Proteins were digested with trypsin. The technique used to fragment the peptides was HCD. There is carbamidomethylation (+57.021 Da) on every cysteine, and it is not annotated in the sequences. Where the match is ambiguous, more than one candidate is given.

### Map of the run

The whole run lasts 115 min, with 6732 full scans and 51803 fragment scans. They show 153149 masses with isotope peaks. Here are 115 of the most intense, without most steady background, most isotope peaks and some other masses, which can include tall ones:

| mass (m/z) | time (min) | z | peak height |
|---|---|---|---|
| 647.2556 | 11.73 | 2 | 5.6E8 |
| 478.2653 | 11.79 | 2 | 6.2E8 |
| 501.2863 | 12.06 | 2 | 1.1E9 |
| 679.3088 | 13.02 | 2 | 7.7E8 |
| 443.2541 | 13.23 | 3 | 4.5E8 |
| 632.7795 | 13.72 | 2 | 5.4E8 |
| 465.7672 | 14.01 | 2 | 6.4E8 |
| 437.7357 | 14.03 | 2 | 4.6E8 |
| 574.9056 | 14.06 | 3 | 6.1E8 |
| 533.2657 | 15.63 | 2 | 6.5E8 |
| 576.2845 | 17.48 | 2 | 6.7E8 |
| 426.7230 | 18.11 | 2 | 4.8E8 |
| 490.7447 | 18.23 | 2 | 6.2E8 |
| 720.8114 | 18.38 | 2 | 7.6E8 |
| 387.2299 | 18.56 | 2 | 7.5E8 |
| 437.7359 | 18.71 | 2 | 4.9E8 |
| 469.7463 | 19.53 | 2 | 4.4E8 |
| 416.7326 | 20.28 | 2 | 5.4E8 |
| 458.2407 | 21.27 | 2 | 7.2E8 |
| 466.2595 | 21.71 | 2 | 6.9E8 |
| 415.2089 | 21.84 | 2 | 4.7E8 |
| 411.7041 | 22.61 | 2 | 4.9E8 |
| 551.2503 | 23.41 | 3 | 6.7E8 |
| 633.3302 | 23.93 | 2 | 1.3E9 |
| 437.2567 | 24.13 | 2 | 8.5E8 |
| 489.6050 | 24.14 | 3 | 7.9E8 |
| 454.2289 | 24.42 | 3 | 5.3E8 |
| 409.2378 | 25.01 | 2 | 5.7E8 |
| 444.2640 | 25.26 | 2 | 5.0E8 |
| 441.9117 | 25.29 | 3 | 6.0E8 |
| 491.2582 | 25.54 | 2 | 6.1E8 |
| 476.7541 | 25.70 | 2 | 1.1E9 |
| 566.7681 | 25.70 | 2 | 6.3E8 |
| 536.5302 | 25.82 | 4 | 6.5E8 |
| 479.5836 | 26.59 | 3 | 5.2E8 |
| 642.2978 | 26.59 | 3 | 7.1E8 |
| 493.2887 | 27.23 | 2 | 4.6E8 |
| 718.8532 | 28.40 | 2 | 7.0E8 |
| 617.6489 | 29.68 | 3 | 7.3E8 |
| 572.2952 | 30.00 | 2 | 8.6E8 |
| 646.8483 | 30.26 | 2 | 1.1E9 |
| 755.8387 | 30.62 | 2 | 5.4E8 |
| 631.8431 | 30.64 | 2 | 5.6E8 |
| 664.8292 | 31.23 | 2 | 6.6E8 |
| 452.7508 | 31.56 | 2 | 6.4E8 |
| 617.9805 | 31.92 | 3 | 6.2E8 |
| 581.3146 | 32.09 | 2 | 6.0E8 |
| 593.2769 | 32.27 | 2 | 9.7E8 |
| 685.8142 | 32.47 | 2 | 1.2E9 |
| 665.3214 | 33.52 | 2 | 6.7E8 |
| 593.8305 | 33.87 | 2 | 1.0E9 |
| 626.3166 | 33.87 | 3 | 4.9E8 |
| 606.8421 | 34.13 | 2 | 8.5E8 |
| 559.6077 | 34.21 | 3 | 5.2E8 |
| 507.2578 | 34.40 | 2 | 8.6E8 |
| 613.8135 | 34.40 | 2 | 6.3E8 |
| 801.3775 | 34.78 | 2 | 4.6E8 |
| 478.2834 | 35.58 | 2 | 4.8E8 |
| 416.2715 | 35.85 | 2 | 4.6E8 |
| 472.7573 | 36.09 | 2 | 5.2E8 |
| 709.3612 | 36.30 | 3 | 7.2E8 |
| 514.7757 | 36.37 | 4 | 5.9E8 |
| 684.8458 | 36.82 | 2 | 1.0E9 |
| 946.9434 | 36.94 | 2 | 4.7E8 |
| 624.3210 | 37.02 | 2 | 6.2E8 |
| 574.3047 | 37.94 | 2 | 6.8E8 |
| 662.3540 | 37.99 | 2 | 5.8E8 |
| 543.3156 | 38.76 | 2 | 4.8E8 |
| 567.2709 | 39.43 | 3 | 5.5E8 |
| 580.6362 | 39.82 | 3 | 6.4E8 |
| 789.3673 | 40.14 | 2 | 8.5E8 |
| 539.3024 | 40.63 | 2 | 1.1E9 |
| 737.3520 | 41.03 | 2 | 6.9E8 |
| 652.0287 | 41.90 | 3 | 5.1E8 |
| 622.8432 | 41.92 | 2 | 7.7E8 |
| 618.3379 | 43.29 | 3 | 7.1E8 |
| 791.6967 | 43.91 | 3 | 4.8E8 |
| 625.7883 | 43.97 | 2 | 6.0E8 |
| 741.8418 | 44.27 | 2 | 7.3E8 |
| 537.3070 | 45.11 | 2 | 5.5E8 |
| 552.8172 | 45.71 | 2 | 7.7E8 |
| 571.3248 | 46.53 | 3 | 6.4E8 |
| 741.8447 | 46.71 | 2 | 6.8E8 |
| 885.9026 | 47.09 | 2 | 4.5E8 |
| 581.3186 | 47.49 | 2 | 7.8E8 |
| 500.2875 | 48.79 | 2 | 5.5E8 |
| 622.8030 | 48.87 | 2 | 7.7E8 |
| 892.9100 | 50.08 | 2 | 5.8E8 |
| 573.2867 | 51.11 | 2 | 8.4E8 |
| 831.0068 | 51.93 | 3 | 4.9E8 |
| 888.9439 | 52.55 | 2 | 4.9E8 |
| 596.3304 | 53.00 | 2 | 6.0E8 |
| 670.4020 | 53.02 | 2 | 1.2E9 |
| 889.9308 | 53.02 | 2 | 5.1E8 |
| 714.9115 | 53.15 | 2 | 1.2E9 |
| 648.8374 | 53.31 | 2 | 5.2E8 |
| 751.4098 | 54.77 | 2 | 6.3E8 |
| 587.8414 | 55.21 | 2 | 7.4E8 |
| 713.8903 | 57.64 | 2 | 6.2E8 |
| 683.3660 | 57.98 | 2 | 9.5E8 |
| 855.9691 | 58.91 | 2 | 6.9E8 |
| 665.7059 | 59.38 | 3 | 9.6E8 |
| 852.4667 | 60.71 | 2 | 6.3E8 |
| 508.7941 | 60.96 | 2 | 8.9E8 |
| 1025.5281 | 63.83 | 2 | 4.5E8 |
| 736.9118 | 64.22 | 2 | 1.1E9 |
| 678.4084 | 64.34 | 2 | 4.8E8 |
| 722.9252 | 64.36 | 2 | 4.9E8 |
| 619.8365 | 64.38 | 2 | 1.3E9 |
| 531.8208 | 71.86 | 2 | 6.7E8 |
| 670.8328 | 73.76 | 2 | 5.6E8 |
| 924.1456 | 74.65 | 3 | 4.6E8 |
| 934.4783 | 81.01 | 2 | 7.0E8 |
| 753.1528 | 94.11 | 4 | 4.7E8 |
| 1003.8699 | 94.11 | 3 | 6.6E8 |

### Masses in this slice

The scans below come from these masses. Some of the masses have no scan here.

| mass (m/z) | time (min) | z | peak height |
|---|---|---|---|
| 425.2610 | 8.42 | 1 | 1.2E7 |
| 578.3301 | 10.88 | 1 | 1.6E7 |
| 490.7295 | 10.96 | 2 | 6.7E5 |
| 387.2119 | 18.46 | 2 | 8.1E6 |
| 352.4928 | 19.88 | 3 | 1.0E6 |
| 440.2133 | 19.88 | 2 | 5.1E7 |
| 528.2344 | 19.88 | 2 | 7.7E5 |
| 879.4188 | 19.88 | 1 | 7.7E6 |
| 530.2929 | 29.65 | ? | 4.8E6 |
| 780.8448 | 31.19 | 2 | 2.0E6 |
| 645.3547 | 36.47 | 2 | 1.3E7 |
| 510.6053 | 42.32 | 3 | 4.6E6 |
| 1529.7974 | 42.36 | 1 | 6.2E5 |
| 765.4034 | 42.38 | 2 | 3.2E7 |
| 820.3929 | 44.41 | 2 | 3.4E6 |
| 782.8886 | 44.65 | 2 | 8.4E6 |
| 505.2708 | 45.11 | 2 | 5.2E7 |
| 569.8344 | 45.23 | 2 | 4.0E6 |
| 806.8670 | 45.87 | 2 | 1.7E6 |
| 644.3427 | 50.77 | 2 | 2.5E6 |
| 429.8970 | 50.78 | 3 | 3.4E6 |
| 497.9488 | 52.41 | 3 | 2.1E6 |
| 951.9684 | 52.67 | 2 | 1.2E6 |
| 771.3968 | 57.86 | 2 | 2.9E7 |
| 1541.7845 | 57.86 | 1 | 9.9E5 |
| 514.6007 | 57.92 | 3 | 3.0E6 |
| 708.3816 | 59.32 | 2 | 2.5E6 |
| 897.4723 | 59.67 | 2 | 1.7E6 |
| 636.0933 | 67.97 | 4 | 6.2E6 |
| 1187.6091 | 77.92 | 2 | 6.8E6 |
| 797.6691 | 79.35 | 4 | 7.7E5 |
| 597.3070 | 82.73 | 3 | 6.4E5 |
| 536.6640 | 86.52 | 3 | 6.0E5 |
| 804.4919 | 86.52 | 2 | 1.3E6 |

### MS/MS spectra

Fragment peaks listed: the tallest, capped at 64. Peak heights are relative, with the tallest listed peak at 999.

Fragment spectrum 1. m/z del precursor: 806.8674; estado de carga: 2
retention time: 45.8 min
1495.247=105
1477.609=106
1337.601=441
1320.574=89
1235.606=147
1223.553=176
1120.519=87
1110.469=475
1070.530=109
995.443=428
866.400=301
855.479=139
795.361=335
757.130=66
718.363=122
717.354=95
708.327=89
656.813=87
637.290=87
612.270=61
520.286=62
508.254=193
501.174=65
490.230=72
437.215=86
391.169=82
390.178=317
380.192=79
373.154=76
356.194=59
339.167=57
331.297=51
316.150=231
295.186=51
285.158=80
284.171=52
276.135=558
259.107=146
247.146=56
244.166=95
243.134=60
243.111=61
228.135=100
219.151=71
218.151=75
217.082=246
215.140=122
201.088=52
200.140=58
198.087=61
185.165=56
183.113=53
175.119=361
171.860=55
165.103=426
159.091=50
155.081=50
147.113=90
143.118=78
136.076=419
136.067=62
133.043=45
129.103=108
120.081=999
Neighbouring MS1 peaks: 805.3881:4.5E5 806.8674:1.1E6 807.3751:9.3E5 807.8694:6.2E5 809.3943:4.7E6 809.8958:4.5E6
Peak assignments: y1 (175.119); y3 (437.215); y4 (508.254); y5 (637.290); y6 (708.327); y7 (795.361); y8 (866.400); y9 (995.443); y10 (1110.469); y11 (1223.553); y12 (1337.601); b2 (276.135); b3 (390.178); y12-NH3 (1320.574); b2-NH3 (259.107); b3-NH3 (373.154); internal NL-CO (200.140); internal EA (201.088); internal NL (228.135); internal QN (243.111); internal QNL (356.194); F immonium (120.081)
Possible sequences:
1. FQNLDEASAEAFDR | 99%

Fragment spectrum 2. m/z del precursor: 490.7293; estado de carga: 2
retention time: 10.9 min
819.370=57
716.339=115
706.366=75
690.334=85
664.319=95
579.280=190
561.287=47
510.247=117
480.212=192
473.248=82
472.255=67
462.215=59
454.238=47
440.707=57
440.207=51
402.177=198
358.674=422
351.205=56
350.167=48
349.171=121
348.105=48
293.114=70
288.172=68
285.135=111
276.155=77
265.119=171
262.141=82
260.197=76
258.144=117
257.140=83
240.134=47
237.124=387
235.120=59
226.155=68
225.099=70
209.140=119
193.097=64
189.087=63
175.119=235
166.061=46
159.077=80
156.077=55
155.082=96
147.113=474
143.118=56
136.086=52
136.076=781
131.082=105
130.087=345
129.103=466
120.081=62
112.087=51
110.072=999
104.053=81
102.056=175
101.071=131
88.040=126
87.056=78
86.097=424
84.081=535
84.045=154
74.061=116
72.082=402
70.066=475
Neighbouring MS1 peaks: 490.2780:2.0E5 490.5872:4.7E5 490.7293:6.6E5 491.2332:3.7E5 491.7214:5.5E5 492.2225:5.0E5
Peak assignments: y1 (147.113); y2 (262.141); y3 (349.171); y4 (480.212); y5 (579.280); y6 (716.339); y6^2 (358.674); y7^2 (440.207); b2 (265.119); b3 (402.177); y1-H2O (129.103); y1-NH3 (130.087); a1 (74.061); a2 (237.124); V immonium (72.082); K-NH3 immonium (84.081); D immonium (88.040); M immonium (104.053); H immonium (110.072); Y immonium (136.076); y7^2 13C (440.707)
Possible sequences:
1. TYHVMSDK | 99%

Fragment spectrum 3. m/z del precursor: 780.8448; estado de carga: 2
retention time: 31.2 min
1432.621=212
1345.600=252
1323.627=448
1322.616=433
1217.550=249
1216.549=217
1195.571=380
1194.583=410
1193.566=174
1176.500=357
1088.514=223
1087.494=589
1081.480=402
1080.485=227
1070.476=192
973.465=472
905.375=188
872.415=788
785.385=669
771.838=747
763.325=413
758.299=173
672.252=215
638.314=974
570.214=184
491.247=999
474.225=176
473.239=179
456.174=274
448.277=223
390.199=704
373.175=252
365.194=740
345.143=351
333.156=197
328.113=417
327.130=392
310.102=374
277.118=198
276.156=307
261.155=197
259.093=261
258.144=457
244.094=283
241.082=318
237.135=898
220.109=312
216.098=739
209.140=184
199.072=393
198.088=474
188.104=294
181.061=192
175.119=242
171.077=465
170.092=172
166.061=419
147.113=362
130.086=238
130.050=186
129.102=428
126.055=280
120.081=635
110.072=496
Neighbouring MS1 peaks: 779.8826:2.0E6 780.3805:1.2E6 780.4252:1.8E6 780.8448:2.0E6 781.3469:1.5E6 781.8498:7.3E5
Peak assignments: y1 (147.113); y2 (276.156); y3 (390.199); y4 (491.247); y5 (638.314); y6 (785.385); y7 (872.415); y8 (973.465); y10 (1216.549); y11 (1345.600); y12 (1432.621); b2 (216.098); b3 (345.143); y1-H2O (129.102); y1-NH3 (130.086); y2-H2O (258.144); y3-NH3 (373.175); y4-H2O (473.239); y9-NH3 (1070.476); b2-H2O (198.088); b2-NH3 (199.072); b3-H2O (327.130); b3-NH3 (328.113); b4-H2O (456.174); b5-H2O (570.214); b6-NH3 (672.252); b7-H2O (758.299); a2 (188.104); parent-H2O^2 (771.838); internal EE-H2O (241.082); internal EN (244.094); internal EE (259.093); F immonium (120.081); y10 13C (1217.550)
Possible sequences:
1. QSEENTSFFTNEK | 99%

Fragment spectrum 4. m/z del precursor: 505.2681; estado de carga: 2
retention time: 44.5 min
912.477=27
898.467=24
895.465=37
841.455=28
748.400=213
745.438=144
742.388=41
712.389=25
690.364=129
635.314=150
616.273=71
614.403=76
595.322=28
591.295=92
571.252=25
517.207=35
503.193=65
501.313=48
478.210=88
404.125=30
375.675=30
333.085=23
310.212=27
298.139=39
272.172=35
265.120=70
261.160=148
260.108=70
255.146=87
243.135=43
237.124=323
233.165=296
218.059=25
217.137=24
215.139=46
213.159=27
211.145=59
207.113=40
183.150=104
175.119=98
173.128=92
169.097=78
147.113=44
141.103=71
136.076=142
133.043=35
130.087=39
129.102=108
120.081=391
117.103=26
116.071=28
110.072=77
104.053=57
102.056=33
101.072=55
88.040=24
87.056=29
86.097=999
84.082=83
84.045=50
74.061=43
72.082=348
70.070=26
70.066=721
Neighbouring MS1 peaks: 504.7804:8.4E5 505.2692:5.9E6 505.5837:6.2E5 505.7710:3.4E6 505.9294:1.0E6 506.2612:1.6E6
Peak assignments: nothing assigned
Possible sequences: unidentified

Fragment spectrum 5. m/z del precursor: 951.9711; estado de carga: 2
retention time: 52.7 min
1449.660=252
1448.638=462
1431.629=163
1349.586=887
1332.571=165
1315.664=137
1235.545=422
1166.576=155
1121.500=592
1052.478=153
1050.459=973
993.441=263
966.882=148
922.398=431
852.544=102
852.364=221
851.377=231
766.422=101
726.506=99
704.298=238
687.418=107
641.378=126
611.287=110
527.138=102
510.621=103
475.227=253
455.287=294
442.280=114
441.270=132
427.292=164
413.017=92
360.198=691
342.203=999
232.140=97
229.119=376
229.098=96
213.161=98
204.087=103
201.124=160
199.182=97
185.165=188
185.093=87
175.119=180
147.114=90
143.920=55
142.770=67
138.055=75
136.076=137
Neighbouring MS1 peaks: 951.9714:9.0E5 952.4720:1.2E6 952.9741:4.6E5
Peak assignments: y1 (175.119); y2 (232.140); y3 (360.198); y4 (475.227); y6 (704.298); y8 (922.398); y9 (993.441); y10 (1050.459); y11 (1121.500); y12 (1235.545); y13 (1349.586); b2 (229.119); b3 (342.203); b4 (455.287); y13-NH3 (1332.571); y14-NH3 (1431.629); a2 (201.124); a4 (427.292); internal LV-CO (185.165); internal LV (213.161); internal DILV (441.270)
Possible sequences:
1. LDILVNNAGAAFNDDQGR | 99%

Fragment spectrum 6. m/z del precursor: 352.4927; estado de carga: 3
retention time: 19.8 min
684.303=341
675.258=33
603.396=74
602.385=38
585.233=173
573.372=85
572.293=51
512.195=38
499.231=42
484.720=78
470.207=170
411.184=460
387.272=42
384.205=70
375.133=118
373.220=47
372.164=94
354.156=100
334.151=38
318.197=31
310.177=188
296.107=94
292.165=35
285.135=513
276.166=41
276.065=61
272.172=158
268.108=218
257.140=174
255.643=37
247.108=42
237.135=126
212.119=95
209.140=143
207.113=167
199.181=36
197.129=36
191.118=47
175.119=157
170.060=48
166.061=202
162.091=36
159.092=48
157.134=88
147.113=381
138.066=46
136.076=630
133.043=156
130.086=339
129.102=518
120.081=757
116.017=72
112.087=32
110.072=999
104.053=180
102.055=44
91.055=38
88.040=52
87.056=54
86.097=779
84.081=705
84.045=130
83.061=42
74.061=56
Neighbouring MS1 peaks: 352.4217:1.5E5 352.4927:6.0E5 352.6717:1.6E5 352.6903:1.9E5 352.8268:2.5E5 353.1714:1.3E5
Peak assignments: y1 (147.113); y1^2 (74.061); y2 (310.177); y3 (470.207); y4 (585.233); y5 (684.303); y6^2 (411.184); y7^2 (484.720); b3 (372.164); y1-H2O (129.102); y1-NH3 (130.086); y2-H2O (292.165); b3-H2O (354.156); a2 (207.113); internal HV-CO (209.140); internal HV (237.135); internal FH-CO (257.140); internal DC (276.065); internal FH (285.135); internal VDC (375.133); internal FHV (384.205); internal FHVD (499.231); internal HVDC (512.195); K-NH3 immonium (84.081); D immonium (88.040); H immonium (110.072); F immonium (120.081); C(cam) immonium (133.043); Y immonium (136.076)
Possible sequences:
1. SFHVDCYK | 99%

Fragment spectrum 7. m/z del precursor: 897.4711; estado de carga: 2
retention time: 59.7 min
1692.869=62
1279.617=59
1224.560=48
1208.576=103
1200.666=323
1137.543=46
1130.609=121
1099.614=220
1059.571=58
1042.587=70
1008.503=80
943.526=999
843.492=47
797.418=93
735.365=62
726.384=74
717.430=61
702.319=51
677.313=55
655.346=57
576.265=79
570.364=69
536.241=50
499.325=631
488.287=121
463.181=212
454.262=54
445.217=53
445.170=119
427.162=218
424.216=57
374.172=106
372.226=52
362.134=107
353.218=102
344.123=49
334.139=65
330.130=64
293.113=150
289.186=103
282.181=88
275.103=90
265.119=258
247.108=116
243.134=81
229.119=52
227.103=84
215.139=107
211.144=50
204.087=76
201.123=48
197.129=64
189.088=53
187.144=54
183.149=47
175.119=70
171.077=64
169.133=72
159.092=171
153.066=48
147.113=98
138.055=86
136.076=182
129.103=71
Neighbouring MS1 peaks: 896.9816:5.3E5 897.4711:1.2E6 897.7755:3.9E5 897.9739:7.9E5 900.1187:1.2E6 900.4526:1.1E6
Peak assignments: y1 (147.113); y3 (289.186); y5 (499.325); y6 (570.364); y7 (717.430); y9 (943.526); y10 (1042.587); y11 (1099.614); y12 (1200.666); b2 (293.113); y1-H2O (129.103); y2-NH3 (201.123); b2-H2O (275.103); b3-H2O (362.134); b4-H2O (463.181); b5-H2O (576.265); b6-H2O (677.313); a2 (265.119); internal VP-CO (169.133); internal ST-H2O (171.077); internal PL-CO (183.149); internal TI-CO (187.144); internal ST (189.088); internal VP (197.129); internal PL (211.144); internal TI (215.139); internal PE (227.103); internal APL (282.181); internal APLA (353.218); internal PEF (374.172); internal PEFAPL (655.346); Y immonium (136.076)
Possible sequences:
1. EYSTITGVPEFAPLAAK | 99%

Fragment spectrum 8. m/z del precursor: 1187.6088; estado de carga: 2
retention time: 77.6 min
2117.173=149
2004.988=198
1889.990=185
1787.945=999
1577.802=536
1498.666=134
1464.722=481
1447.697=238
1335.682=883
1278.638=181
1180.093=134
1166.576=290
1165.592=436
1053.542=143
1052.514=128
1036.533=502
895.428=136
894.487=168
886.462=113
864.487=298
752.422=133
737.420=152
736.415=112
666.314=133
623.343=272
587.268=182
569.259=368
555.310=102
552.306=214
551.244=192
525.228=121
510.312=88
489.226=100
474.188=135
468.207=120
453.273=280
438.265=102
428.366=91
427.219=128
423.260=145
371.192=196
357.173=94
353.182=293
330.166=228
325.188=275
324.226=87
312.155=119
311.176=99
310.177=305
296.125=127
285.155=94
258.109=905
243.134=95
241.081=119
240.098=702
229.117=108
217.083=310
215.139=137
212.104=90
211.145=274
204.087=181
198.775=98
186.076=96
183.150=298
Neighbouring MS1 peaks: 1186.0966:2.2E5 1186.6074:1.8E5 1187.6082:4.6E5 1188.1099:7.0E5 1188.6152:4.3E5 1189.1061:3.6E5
Peak assignments: y2 (310.177); y3 (423.260); y4 (552.306); y5 (623.343); y6 (736.415); y7 (864.487); y9 (1036.533); y10 (1165.592); y12 (1335.682); y13 (1464.722); y14 (1577.802); y16 (1787.945); y16^2 (894.487); b2 (258.109); b3 (371.192); b5 (587.268); y13-NH3 (1447.697); b2-H2O (240.098); b2-NH3 (241.081); b3-H2O (353.182); b4-H2O (468.207); b5-H2O (569.259); b6-H2O (666.314); internal PI-CO (183.150); internal PI (211.145); internal LE-CO (215.139); internal DT (217.083); internal ID (229.117); internal LE (243.134); internal IDT-H2O (312.155); internal PIL (324.226); internal IDT (330.166); internal IDTP (427.219); internal PILE (453.273)
Possible sequences:
1. EQIDTPILEGLEGDQLAELYK | 99%

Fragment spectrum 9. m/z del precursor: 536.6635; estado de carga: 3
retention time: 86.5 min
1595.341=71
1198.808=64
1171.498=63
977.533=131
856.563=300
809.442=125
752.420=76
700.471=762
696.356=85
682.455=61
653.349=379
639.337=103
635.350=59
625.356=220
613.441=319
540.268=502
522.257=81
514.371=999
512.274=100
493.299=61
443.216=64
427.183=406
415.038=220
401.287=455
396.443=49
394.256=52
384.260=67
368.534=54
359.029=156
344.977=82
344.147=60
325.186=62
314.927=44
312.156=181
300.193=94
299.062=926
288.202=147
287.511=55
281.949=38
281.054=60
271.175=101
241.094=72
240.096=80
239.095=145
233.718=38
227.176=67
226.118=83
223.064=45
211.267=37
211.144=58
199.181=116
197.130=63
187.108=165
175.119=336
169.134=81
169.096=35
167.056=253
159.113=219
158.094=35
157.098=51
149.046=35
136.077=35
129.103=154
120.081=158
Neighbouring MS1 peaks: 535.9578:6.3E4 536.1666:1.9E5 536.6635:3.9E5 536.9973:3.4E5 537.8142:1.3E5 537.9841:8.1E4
Peak assignments: y1 (175.119); y2 (288.202); y3 (401.287); y4 (514.371); y5 (613.441); y6 (700.471); y8 (856.563); b2 (211.144); b5 (540.268); b6 (653.349); b7 (752.420); b8 (809.442); y1-NH3 (158.094); y2-NH3 (271.175); y3-NH3 (384.260); y6-H2O (682.455); b5-H2O (522.257); b10-H2O (977.533); a5 (512.274); a6 (625.356); internal VG-CO (129.103); internal VG (157.098); internal VS-CO (159.113); internal VS-H2O (169.096); internal PV-CO (169.134); internal VS (187.108); internal PV (197.130); internal LL-CO (199.181); internal LL (227.176); internal SVL (300.193); internal PVD (312.156); internal DDI (344.147); internal PVDD (427.183); internal VDDI (443.216); internal PVDDIV (639.337)
Possible sequences:
1. IPVDDIVGVSVLLLR | 99%

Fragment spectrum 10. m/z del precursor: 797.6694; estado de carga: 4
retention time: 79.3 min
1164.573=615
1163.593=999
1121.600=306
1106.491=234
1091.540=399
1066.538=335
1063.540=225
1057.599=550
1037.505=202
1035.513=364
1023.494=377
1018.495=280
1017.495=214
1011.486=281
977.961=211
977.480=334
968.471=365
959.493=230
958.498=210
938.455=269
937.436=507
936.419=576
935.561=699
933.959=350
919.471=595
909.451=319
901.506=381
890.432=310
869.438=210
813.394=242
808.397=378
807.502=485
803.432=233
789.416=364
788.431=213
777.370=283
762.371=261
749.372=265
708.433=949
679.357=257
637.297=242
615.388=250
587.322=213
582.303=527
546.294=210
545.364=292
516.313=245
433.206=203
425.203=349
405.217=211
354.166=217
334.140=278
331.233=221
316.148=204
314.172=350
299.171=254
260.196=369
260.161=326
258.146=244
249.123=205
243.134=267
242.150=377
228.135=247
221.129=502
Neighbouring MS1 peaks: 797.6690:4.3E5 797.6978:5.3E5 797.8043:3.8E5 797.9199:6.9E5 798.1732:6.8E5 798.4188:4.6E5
Peak assignments: y2 (260.196); y3 (331.233); y5 (545.364); y6 (708.433); y7 (807.502); y9 (935.561); y11 (1121.600); b3 (314.172); b13^2 (762.371); b15^2 (869.438); b16^2 (933.959); b17^2 (977.480); b19^2 (1091.540); b9-H2O (1063.540); b17-H2O^2 (968.471); internal GAV (228.135); internal AGAV (299.171); internal SLD (316.148)
Possible sequences:
1. LAELMEEHKEELATLESLDAGAVYTLALK | 90%

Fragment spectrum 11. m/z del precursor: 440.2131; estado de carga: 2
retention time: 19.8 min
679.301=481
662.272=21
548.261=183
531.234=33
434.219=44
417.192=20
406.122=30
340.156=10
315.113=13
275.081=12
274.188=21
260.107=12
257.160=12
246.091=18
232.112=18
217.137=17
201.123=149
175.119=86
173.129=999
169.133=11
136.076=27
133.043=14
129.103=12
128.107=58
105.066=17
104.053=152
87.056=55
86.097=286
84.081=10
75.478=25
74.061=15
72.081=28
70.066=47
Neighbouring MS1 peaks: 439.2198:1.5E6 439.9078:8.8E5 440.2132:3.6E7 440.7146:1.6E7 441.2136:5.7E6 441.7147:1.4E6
Peak assignments: y1 (175.119); y2 (274.188); y3 (434.219); y4 (548.261); y5 (679.301); y5^2 (340.156); b2 (201.123); y2-NH3 (257.160); y3-NH3 (417.192); y4-NH3 (531.234); y5-NH3 (662.272); a2 (173.129); internal CV-CO (232.112); internal MN (246.091); internal CV (260.107); internal NC (275.081); internal MNC (406.122); V immonium (72.081); L/I immonium (86.097); N immonium (87.056); M immonium (104.053); C(cam) immonium (133.043)
Possible sequences:
1. SIMNCVR | 99%

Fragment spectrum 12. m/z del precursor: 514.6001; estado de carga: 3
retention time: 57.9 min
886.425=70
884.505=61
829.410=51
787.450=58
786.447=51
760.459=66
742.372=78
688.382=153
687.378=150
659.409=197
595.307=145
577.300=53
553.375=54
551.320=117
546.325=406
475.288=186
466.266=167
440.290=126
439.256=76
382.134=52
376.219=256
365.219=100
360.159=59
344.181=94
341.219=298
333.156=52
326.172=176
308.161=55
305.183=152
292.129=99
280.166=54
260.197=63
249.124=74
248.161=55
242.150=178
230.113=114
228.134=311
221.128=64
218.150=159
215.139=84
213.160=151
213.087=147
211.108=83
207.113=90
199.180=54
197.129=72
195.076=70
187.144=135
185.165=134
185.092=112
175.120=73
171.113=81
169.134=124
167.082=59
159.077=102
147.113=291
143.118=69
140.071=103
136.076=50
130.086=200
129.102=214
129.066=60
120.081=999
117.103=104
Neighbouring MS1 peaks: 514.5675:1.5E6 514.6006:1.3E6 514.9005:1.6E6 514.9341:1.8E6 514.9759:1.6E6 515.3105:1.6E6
Peak assignments: y1 (147.113); y2 (218.150); y3 (365.219); y4 (466.266); y5 (595.307); y6 (742.372); y7 (829.410); y8 (886.425); b3 (344.181); y1-H2O (129.102); y1-NH3 (130.086); y5-H2O (577.300); b2-H2O (213.087); b3-H2O (326.172); b4-H2O (439.256); internal GSF (292.129); F immonium (120.081)
Possible sequences:
1. ETLLQAGSFETFAK | 99%
Probable second peptide in the scan: VQLVIETTLAVAGTK (3+, m/z 514.98): b2 (228.134); y2 (248.161); y3 (305.183); b3 (341.219); y4 (376.219); b4 (440.290); y5 (475.288); y6 (546.325); b5 (553.375); y7 (659.409); y8 (760.459); b8 (884.505)

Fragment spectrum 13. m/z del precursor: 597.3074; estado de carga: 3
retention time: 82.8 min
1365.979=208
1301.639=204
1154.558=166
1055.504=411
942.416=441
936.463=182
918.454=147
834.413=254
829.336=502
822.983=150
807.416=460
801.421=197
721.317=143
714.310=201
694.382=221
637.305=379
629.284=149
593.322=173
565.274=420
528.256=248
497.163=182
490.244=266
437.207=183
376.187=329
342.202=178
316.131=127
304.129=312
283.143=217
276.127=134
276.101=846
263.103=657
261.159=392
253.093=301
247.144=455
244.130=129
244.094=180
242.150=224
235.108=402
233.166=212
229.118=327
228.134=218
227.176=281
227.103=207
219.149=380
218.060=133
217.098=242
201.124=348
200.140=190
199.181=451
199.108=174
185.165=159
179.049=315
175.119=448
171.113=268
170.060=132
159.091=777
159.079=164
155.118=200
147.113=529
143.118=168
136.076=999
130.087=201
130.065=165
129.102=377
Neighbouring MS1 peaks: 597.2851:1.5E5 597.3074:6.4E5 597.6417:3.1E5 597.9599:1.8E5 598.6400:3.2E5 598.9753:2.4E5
Peak assignments: y1 (147.113); y6 (714.310); y7 (829.336); y8 (942.416); y9 (1055.504); y9^2 (528.256); y10 (1154.558); y11 (1301.639); b2 (263.103); b3 (376.187); y1-H2O (129.102); y1-NH3 (130.087); y2-H2O (244.130); a2 (235.108); internal DLI (342.202); internal DEHD (497.163)
Possible sequences:
1. FDLIFVLLDEHDADK | 99%

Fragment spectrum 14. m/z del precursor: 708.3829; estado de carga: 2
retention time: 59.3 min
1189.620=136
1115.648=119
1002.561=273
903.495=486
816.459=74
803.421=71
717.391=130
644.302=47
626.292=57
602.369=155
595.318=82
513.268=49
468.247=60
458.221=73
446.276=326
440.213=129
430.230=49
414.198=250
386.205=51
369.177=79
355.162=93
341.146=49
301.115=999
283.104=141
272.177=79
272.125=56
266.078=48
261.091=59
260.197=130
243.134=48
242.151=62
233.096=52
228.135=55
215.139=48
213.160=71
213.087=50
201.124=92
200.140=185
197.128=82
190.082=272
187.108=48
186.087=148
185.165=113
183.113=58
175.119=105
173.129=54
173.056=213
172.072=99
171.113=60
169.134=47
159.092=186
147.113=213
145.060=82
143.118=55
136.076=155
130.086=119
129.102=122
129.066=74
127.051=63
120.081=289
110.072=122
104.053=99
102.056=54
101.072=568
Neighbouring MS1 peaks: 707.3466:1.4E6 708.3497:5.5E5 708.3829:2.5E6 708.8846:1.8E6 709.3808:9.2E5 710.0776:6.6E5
Peak assignments: y1 (147.113); y2 (260.197); y3 (446.276); y5 (602.369); y6 (717.391); y7 (816.459); y8 (903.495); y9 (1002.561); y10 (1115.648); b2 (173.056); b3 (301.115); b4 (414.198); b5 (513.268); y1-H2O (129.102); y1-NH3 (130.086); b3-H2O (283.104); a2 (145.060); a4 (386.205); internal LV-CO (185.165); internal GQ (186.087); internal VS (187.108); internal LV (213.160); internal QL (242.151); internal VDG (272.125); Q immonium (101.072); W immonium (159.092)
Possible sequences:
1. DGQLVSVDGVWLK | 99%

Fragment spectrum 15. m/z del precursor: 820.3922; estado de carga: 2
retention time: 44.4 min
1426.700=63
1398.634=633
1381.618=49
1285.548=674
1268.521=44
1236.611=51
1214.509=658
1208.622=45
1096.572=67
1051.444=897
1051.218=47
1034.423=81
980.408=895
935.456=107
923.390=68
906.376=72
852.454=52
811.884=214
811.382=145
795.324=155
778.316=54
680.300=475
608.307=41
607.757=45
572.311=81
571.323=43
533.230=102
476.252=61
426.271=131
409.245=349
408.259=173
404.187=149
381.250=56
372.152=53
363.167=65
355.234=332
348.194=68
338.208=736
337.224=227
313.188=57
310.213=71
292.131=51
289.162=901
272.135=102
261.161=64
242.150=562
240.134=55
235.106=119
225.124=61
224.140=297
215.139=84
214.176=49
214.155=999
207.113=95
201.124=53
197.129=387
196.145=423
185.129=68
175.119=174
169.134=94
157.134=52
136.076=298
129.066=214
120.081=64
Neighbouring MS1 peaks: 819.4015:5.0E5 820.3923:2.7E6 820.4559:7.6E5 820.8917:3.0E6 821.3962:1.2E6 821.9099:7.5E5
Peak assignments: y1 (175.119); y2 (289.162); y3 (404.187); y4 (533.230); y5 (680.300); y6 (795.324); y7 (923.390); y8 (980.408); y9 (1051.444); y10 (1214.509); y10^2 (607.757); y11 (1285.548); y12 (1398.634); b2 (242.150); b3 (355.234); b4 (426.271); y2-NH3 (272.135); y9-NH3 (1034.423); y11-NH3 (1268.521); b2-H2O (224.140); b2-NH3 (225.124); b3-H2O (337.224); b3-NH3 (338.208); b4-H2O (408.259); b4-NH3 (409.245); b5-H2O (571.323); b5-NH3 (572.311); a2 (214.155); parent-H2O^2 (811.382); parent-NH3^2 (811.884); internal AG (129.066); internal LA-CO (157.134); internal LA (185.129); internal AY-CO (207.113); internal AY (235.106); internal YAG (292.131); internal LAY (348.194); internal AYAG (363.167); internal AGQD (372.152); F immonium (120.081); Y immonium (136.076)
Possible sequences:
1. QILAYAGQDFEDNR | 99%

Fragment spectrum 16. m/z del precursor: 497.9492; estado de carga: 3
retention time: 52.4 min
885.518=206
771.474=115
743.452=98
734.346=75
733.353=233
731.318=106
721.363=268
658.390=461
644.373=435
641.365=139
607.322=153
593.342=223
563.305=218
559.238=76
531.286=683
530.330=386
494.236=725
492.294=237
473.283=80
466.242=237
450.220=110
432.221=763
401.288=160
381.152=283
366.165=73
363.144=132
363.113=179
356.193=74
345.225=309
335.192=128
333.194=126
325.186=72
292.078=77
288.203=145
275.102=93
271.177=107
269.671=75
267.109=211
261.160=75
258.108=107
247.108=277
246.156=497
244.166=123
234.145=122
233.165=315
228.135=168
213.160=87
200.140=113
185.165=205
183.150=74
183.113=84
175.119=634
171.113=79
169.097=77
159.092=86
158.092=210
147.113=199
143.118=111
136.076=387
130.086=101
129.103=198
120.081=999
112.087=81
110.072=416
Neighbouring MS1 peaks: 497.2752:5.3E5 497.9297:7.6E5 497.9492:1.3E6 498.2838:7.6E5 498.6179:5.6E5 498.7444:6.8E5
Peak assignments: y1 (175.119); y2 (288.203); y3 (401.288); y4 (530.330); y5 (658.390); y6 (771.474); y7 (885.518); b2 (267.109); b3 (381.152); b4 (494.236); b5 (607.322); b6 (721.363); y1-NH3 (158.092); y2-NH3 (271.177); y5-NH3 (641.365); b3-H2O (363.144); a4 (466.242); internal NIQ (356.193); H immonium (110.072); R-NH3 immonium (112.087)
Possible sequences:
1. HENIINIQEIIR | 99%
Probable second peptide in the scan: CMALTTAVLVGEAR (3+, m/z 497.93): y2 (246.156); b2 (292.078); b3 (363.113); y4 (432.221); y5 (531.286); y6 (644.373)

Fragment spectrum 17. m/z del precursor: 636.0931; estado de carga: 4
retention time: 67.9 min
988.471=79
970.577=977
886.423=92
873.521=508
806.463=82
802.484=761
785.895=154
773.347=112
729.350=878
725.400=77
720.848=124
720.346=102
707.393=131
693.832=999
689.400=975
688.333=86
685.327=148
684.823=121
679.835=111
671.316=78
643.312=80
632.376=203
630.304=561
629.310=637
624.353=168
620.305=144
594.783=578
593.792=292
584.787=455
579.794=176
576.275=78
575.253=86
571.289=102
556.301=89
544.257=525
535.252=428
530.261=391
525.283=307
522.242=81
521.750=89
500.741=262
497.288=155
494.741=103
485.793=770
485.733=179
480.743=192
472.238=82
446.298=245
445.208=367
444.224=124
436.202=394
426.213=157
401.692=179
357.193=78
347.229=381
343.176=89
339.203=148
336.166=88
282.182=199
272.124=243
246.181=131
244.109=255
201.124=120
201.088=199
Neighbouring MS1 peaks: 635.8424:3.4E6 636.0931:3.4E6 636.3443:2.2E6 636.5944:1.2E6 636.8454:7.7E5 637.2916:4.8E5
Peak assignments: nothing assigned
Possible sequences: unassigned

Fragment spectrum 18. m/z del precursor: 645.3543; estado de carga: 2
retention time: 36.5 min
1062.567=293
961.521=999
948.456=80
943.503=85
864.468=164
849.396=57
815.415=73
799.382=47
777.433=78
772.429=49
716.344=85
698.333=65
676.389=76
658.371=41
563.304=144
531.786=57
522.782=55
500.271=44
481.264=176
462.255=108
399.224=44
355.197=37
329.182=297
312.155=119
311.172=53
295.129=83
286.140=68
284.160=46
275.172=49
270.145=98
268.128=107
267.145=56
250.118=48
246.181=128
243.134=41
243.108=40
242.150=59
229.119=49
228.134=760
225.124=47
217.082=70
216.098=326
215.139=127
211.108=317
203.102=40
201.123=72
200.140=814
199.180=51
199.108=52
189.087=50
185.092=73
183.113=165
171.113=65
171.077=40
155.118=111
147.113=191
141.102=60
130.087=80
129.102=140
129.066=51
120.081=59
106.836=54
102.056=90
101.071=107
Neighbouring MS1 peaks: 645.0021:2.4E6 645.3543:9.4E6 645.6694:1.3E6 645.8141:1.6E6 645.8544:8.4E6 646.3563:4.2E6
Peak assignments: y1 (147.113); y2 (246.181); y4 (462.255); y5 (563.304); y6 (676.389); y7 (777.433); y8 (864.468); y9 (961.521); y9^2 (481.264); y10 (1062.567); y10^2 (531.786); b2 (228.134); b3 (329.182); y1-H2O (129.102); y1-NH3 (130.087); y6-H2O (658.371); y9-H2O (943.503); y10-H2O^2 (522.782); b2-NH3 (211.108); b3-H2O (311.172); b3-NH3 (312.155); a2 (200.140); internal ST-H2O (171.077); internal TP-CO (171.113); internal PS (185.092); internal ST (189.087); internal TP (199.108); internal EV-CO (201.123); internal LT (215.139); internal SE (217.082); internal EV (229.119); internal TPS-H2O (268.128); internal TPS (286.140); internal LTPS (399.224); internal PSTLT (500.271); E immonium (102.056)
Possible sequences:
1. NLTPSTLTSEVK | 99%

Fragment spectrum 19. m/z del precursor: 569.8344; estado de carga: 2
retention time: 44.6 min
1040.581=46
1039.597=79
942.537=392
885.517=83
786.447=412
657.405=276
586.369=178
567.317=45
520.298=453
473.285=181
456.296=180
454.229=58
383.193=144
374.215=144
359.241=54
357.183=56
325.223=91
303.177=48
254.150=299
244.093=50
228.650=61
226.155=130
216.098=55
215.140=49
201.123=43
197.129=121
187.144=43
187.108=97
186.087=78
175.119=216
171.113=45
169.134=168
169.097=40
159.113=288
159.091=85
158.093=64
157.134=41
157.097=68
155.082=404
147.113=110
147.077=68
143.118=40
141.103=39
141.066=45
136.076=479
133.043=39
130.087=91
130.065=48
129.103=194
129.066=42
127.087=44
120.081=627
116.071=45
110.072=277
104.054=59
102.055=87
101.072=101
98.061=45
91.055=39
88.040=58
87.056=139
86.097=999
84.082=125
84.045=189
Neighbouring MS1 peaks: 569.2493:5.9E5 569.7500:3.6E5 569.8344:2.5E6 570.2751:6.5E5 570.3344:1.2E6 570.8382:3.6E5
Peak assignments: y1 (175.119); y3 (303.177); y4 (374.215); y5 (473.285); y6 (586.369); y7 (657.405); y8 (786.447); y9 (885.517); y10 (942.537); y11 (1039.597); y11^2 (520.298); b2 (197.129); b3 (254.150); y1-NH3 (158.093); a2 (169.134); a3 (226.155); internal AG-CO (101.072); internal PG-CO (127.087); internal AG (129.066); internal GV-CO (129.103); internal VA-CO (143.118); internal PG (155.082); internal GV (157.097); internal VA (171.113); internal PGVE (383.193); internal PGVEA (454.229); internal PGVEAL (567.317); E-H2O immonium (84.045); L/I immonium (86.097); E immonium (102.055)
Possible sequences:
1. VPGVEALVAGAR | 99%

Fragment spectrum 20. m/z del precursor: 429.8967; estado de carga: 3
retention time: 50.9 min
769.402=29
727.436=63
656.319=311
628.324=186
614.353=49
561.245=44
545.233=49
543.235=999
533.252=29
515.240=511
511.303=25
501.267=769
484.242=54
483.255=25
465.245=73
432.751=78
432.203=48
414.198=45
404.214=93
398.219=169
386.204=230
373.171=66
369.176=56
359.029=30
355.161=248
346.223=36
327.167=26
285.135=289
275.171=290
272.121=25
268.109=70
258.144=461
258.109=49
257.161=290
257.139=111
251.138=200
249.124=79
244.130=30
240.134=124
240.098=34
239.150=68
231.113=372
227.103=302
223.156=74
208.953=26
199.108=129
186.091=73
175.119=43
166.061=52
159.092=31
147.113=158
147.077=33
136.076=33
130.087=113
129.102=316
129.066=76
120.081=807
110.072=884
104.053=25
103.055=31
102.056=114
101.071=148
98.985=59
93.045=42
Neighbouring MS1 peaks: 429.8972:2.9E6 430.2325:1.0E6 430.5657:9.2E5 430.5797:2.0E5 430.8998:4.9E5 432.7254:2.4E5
Peak assignments: y1 (147.113); y2 (275.171); y3 (404.214); y4 (501.267); y4^2 (251.138); y5 (614.353); y6 (727.436); y7^2 (432.751); b4 (561.245); y1-H2O (129.102); y1-NH3 (130.087); y2-H2O (257.161); y2-NH3 (258.144); y3-H2O (386.204); y4-H2O (483.255); y4-NH3 (484.242); b4-H2O (543.235); b4-H2O^2 (272.121); b5-H2O (656.319); b6-H2O (769.402); a1 (102.056); a2 (249.124); a4 (533.252); internal PE-CO (199.108); internal PE (227.103); internal EQ-H2O (240.098); internal FH-CO (257.139); internal EQ (258.109); internal FH (285.135); internal PEQ (355.161); internal FHL (398.219); internal FFH (432.203); internal FHLL (511.303); Q immonium (101.071); H immonium (110.072); F immonium (120.081)
Possible sequences:
1. EFFHLLPEQK | 99%

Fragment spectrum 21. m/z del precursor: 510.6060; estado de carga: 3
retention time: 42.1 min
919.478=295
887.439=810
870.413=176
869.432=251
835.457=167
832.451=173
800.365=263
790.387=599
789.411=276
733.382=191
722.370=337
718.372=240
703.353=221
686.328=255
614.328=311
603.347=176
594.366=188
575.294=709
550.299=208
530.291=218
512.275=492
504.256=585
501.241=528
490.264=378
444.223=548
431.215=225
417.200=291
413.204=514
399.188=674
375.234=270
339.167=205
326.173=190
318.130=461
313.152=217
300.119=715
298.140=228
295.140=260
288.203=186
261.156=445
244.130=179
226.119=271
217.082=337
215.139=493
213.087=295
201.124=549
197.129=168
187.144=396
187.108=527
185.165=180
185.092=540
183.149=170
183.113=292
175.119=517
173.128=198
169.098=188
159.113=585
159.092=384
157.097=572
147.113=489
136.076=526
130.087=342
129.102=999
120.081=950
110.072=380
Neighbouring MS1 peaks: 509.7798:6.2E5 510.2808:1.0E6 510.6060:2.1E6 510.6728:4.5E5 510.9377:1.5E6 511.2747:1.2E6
Peak assignments: y1 (147.113); y2 (261.156); y4 (504.256); y5 (575.294); y6 (703.353); y7 (790.387); y8 (887.439); y8^2 (444.223); b2 (187.108); b4 (417.200); y1-H2O (129.102); y1-NH3 (130.087); y2-NH3 (244.130); y6-NH3 (686.328); y8-H2O (869.432); y8-NH3 (870.413); b2-H2O (169.098); b3-H2O (298.140); b4-H2O (399.188); b5-H2O (512.275); a2 (159.113); internal PSQ-H2O (295.140); internal SET-H2O (300.119); internal PSQ (313.152); internal SET (318.130); internal SETI (431.215); W immonium (159.092)
Possible sequences:
1. VSETIIPSQAGWNK | 99%

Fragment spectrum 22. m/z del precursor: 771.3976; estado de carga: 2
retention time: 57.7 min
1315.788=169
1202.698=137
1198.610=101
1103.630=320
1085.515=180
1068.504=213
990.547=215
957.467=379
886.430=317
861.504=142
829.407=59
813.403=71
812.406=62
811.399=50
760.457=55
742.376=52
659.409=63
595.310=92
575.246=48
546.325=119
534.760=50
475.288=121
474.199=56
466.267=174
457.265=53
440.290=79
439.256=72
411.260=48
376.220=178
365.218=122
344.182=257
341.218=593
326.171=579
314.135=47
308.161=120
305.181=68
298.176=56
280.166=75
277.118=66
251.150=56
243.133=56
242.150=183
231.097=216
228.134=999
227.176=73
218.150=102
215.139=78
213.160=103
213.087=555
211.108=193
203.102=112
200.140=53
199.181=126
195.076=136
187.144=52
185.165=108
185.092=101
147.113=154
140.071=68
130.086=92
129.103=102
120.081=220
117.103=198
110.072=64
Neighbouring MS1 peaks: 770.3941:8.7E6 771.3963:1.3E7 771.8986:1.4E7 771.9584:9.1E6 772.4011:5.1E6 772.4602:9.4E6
The same neutral mass as scan 12, at another charge and at about the same time. The peaks in common include scan 12's y1, y2, y3, y4, y5, y6, y7 and y8.
Peak assignments: y1 (147.113); y2 (218.150); y3 (365.218); y4 (466.267); y5 (595.310); y6 (742.376); y7 (829.407); y8 (886.430); y9 (957.467); y11 (1198.610); b2 (231.097); b3 (344.182); b4 (457.265); y1-H2O (129.103); y1-NH3 (130.086); y2-H2O (200.140); y7-H2O (811.399); y10-NH3 (1068.504); b2-H2O (213.087); b3-H2O (326.171); b4-H2O (439.256); a2 (203.102); internal TL-CO (187.144); internal LL-CO (199.181); internal TL (215.139); internal LL (227.176); internal LQ (242.150); internal FE (277.118); F immonium (120.081)
Possible sequences:
1. ETLLQAGSFETFAK | 99%
Probable second peptide in the scan: VQLVIETTLAVAGTK (2+, m/z 771.96): b2 (228.134); y3 (305.181); b3 (341.218); y4 (376.220); b4 (440.290); y5 (475.288); y6 (546.325); y7 (659.409); y8 (760.457); y9 (861.504); y10 (990.547); y11 (1103.630); y12 (1202.698); y13 (1315.788)

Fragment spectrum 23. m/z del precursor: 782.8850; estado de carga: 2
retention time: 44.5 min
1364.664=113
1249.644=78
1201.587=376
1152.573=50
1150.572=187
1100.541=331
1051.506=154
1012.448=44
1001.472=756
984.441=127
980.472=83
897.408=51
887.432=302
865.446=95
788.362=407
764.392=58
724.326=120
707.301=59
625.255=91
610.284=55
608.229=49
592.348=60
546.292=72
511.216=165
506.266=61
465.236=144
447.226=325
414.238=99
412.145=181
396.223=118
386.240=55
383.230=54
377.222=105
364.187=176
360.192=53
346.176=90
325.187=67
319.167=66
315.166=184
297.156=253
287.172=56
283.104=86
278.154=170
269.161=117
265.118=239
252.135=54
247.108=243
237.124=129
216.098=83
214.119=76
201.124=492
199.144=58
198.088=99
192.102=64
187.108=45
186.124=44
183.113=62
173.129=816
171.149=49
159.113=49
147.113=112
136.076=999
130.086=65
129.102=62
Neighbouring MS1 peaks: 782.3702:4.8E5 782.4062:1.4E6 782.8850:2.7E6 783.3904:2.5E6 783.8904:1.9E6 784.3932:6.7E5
Peak assignments: y1 (147.113); y2 (278.154); y3 (377.222); y4 (506.266); y7 (788.362); y8 (887.432); y9 (1001.472); y10 (1100.541); y11 (1201.587); y12 (1364.664); b2 (201.124); b3 (364.187); b4 (465.236); y1-H2O (129.102); y1-NH3 (130.086); y3-NH3 (360.192); y9-NH3 (984.441); b2-H2O (183.113); b3-H2O (346.176); b4-H2O (447.226); b5-H2O (546.292); a2 (173.129); internal VN-CO (186.124); internal VN (214.119); internal YT-CO (237.124); internal YT-H2O (247.108); internal YT (265.118); internal NGQ[-17.0265] (283.104); internal TVN-H2O (297.156); internal TVN (315.166); internal NGQ[-17.0265]E (412.145); internal TVNV (414.238); Y immonium (136.076)
Possible sequences:
1. SLYTVNVNGQ[-17.0265]EVMK | 50%
2. SLYTVNVN[-17.0265]GQEVMK | 25%
Localization is not certain.

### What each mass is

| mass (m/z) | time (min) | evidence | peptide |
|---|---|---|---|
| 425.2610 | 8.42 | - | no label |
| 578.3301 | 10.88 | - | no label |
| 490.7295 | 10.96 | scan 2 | TYHVMSDK |
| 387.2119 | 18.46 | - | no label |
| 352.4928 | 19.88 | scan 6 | SFHVDCYK |
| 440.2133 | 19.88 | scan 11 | SIMNCVR |
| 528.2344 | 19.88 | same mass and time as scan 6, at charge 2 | SFHVDCYK |
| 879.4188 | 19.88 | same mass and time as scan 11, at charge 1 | SIMNCVR |
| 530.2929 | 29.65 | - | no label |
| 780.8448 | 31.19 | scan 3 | QSEENTSFFTNEK |
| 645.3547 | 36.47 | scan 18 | NLTPSTLTSEVK |
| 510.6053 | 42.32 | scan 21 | VSETIIPSQAGWNK |
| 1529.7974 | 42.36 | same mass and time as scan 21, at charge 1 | VSETIIPSQAGWNK |
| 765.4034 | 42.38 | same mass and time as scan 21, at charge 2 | VSETIIPSQAGWNK |
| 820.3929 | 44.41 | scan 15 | QILAYAGQDFEDNR |
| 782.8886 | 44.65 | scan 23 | SLYTVNVNGQ[-17.0265]EVMK (only a guess) |
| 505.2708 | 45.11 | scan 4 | no label |
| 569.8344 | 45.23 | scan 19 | VPGVEALVAGAR |
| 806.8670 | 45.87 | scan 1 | FQNLDEASAEAFDR |
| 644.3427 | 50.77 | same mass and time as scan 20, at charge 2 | EFFHLLPEQK |
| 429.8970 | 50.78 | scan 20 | EFFHLLPEQK |
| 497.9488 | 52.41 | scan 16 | HENIINIQEIIR |
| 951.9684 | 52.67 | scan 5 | LDILVNNAGAAFNDDQGR |
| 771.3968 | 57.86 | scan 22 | ETLLQAGSFETFAK |
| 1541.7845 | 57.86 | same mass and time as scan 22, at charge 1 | ETLLQAGSFETFAK |
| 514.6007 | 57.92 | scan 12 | ETLLQAGSFETFAK |
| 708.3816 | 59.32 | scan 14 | DGQLVSVDGVWLK |
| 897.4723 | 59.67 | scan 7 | EYSTITGVPEFAPLAAK |
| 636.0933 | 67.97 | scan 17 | no label |
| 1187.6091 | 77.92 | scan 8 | EQIDTPILEGLEGDQLAELYK |
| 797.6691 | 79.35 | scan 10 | LAELMEEHKEELATLESLDAGAVYTLALK |
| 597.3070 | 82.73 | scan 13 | FDLIFVLLDEHDADK |
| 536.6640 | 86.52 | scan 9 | IPVDDIVGVSVLLLR |
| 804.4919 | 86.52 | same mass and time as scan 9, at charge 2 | IPVDDIVGVSVLLLR |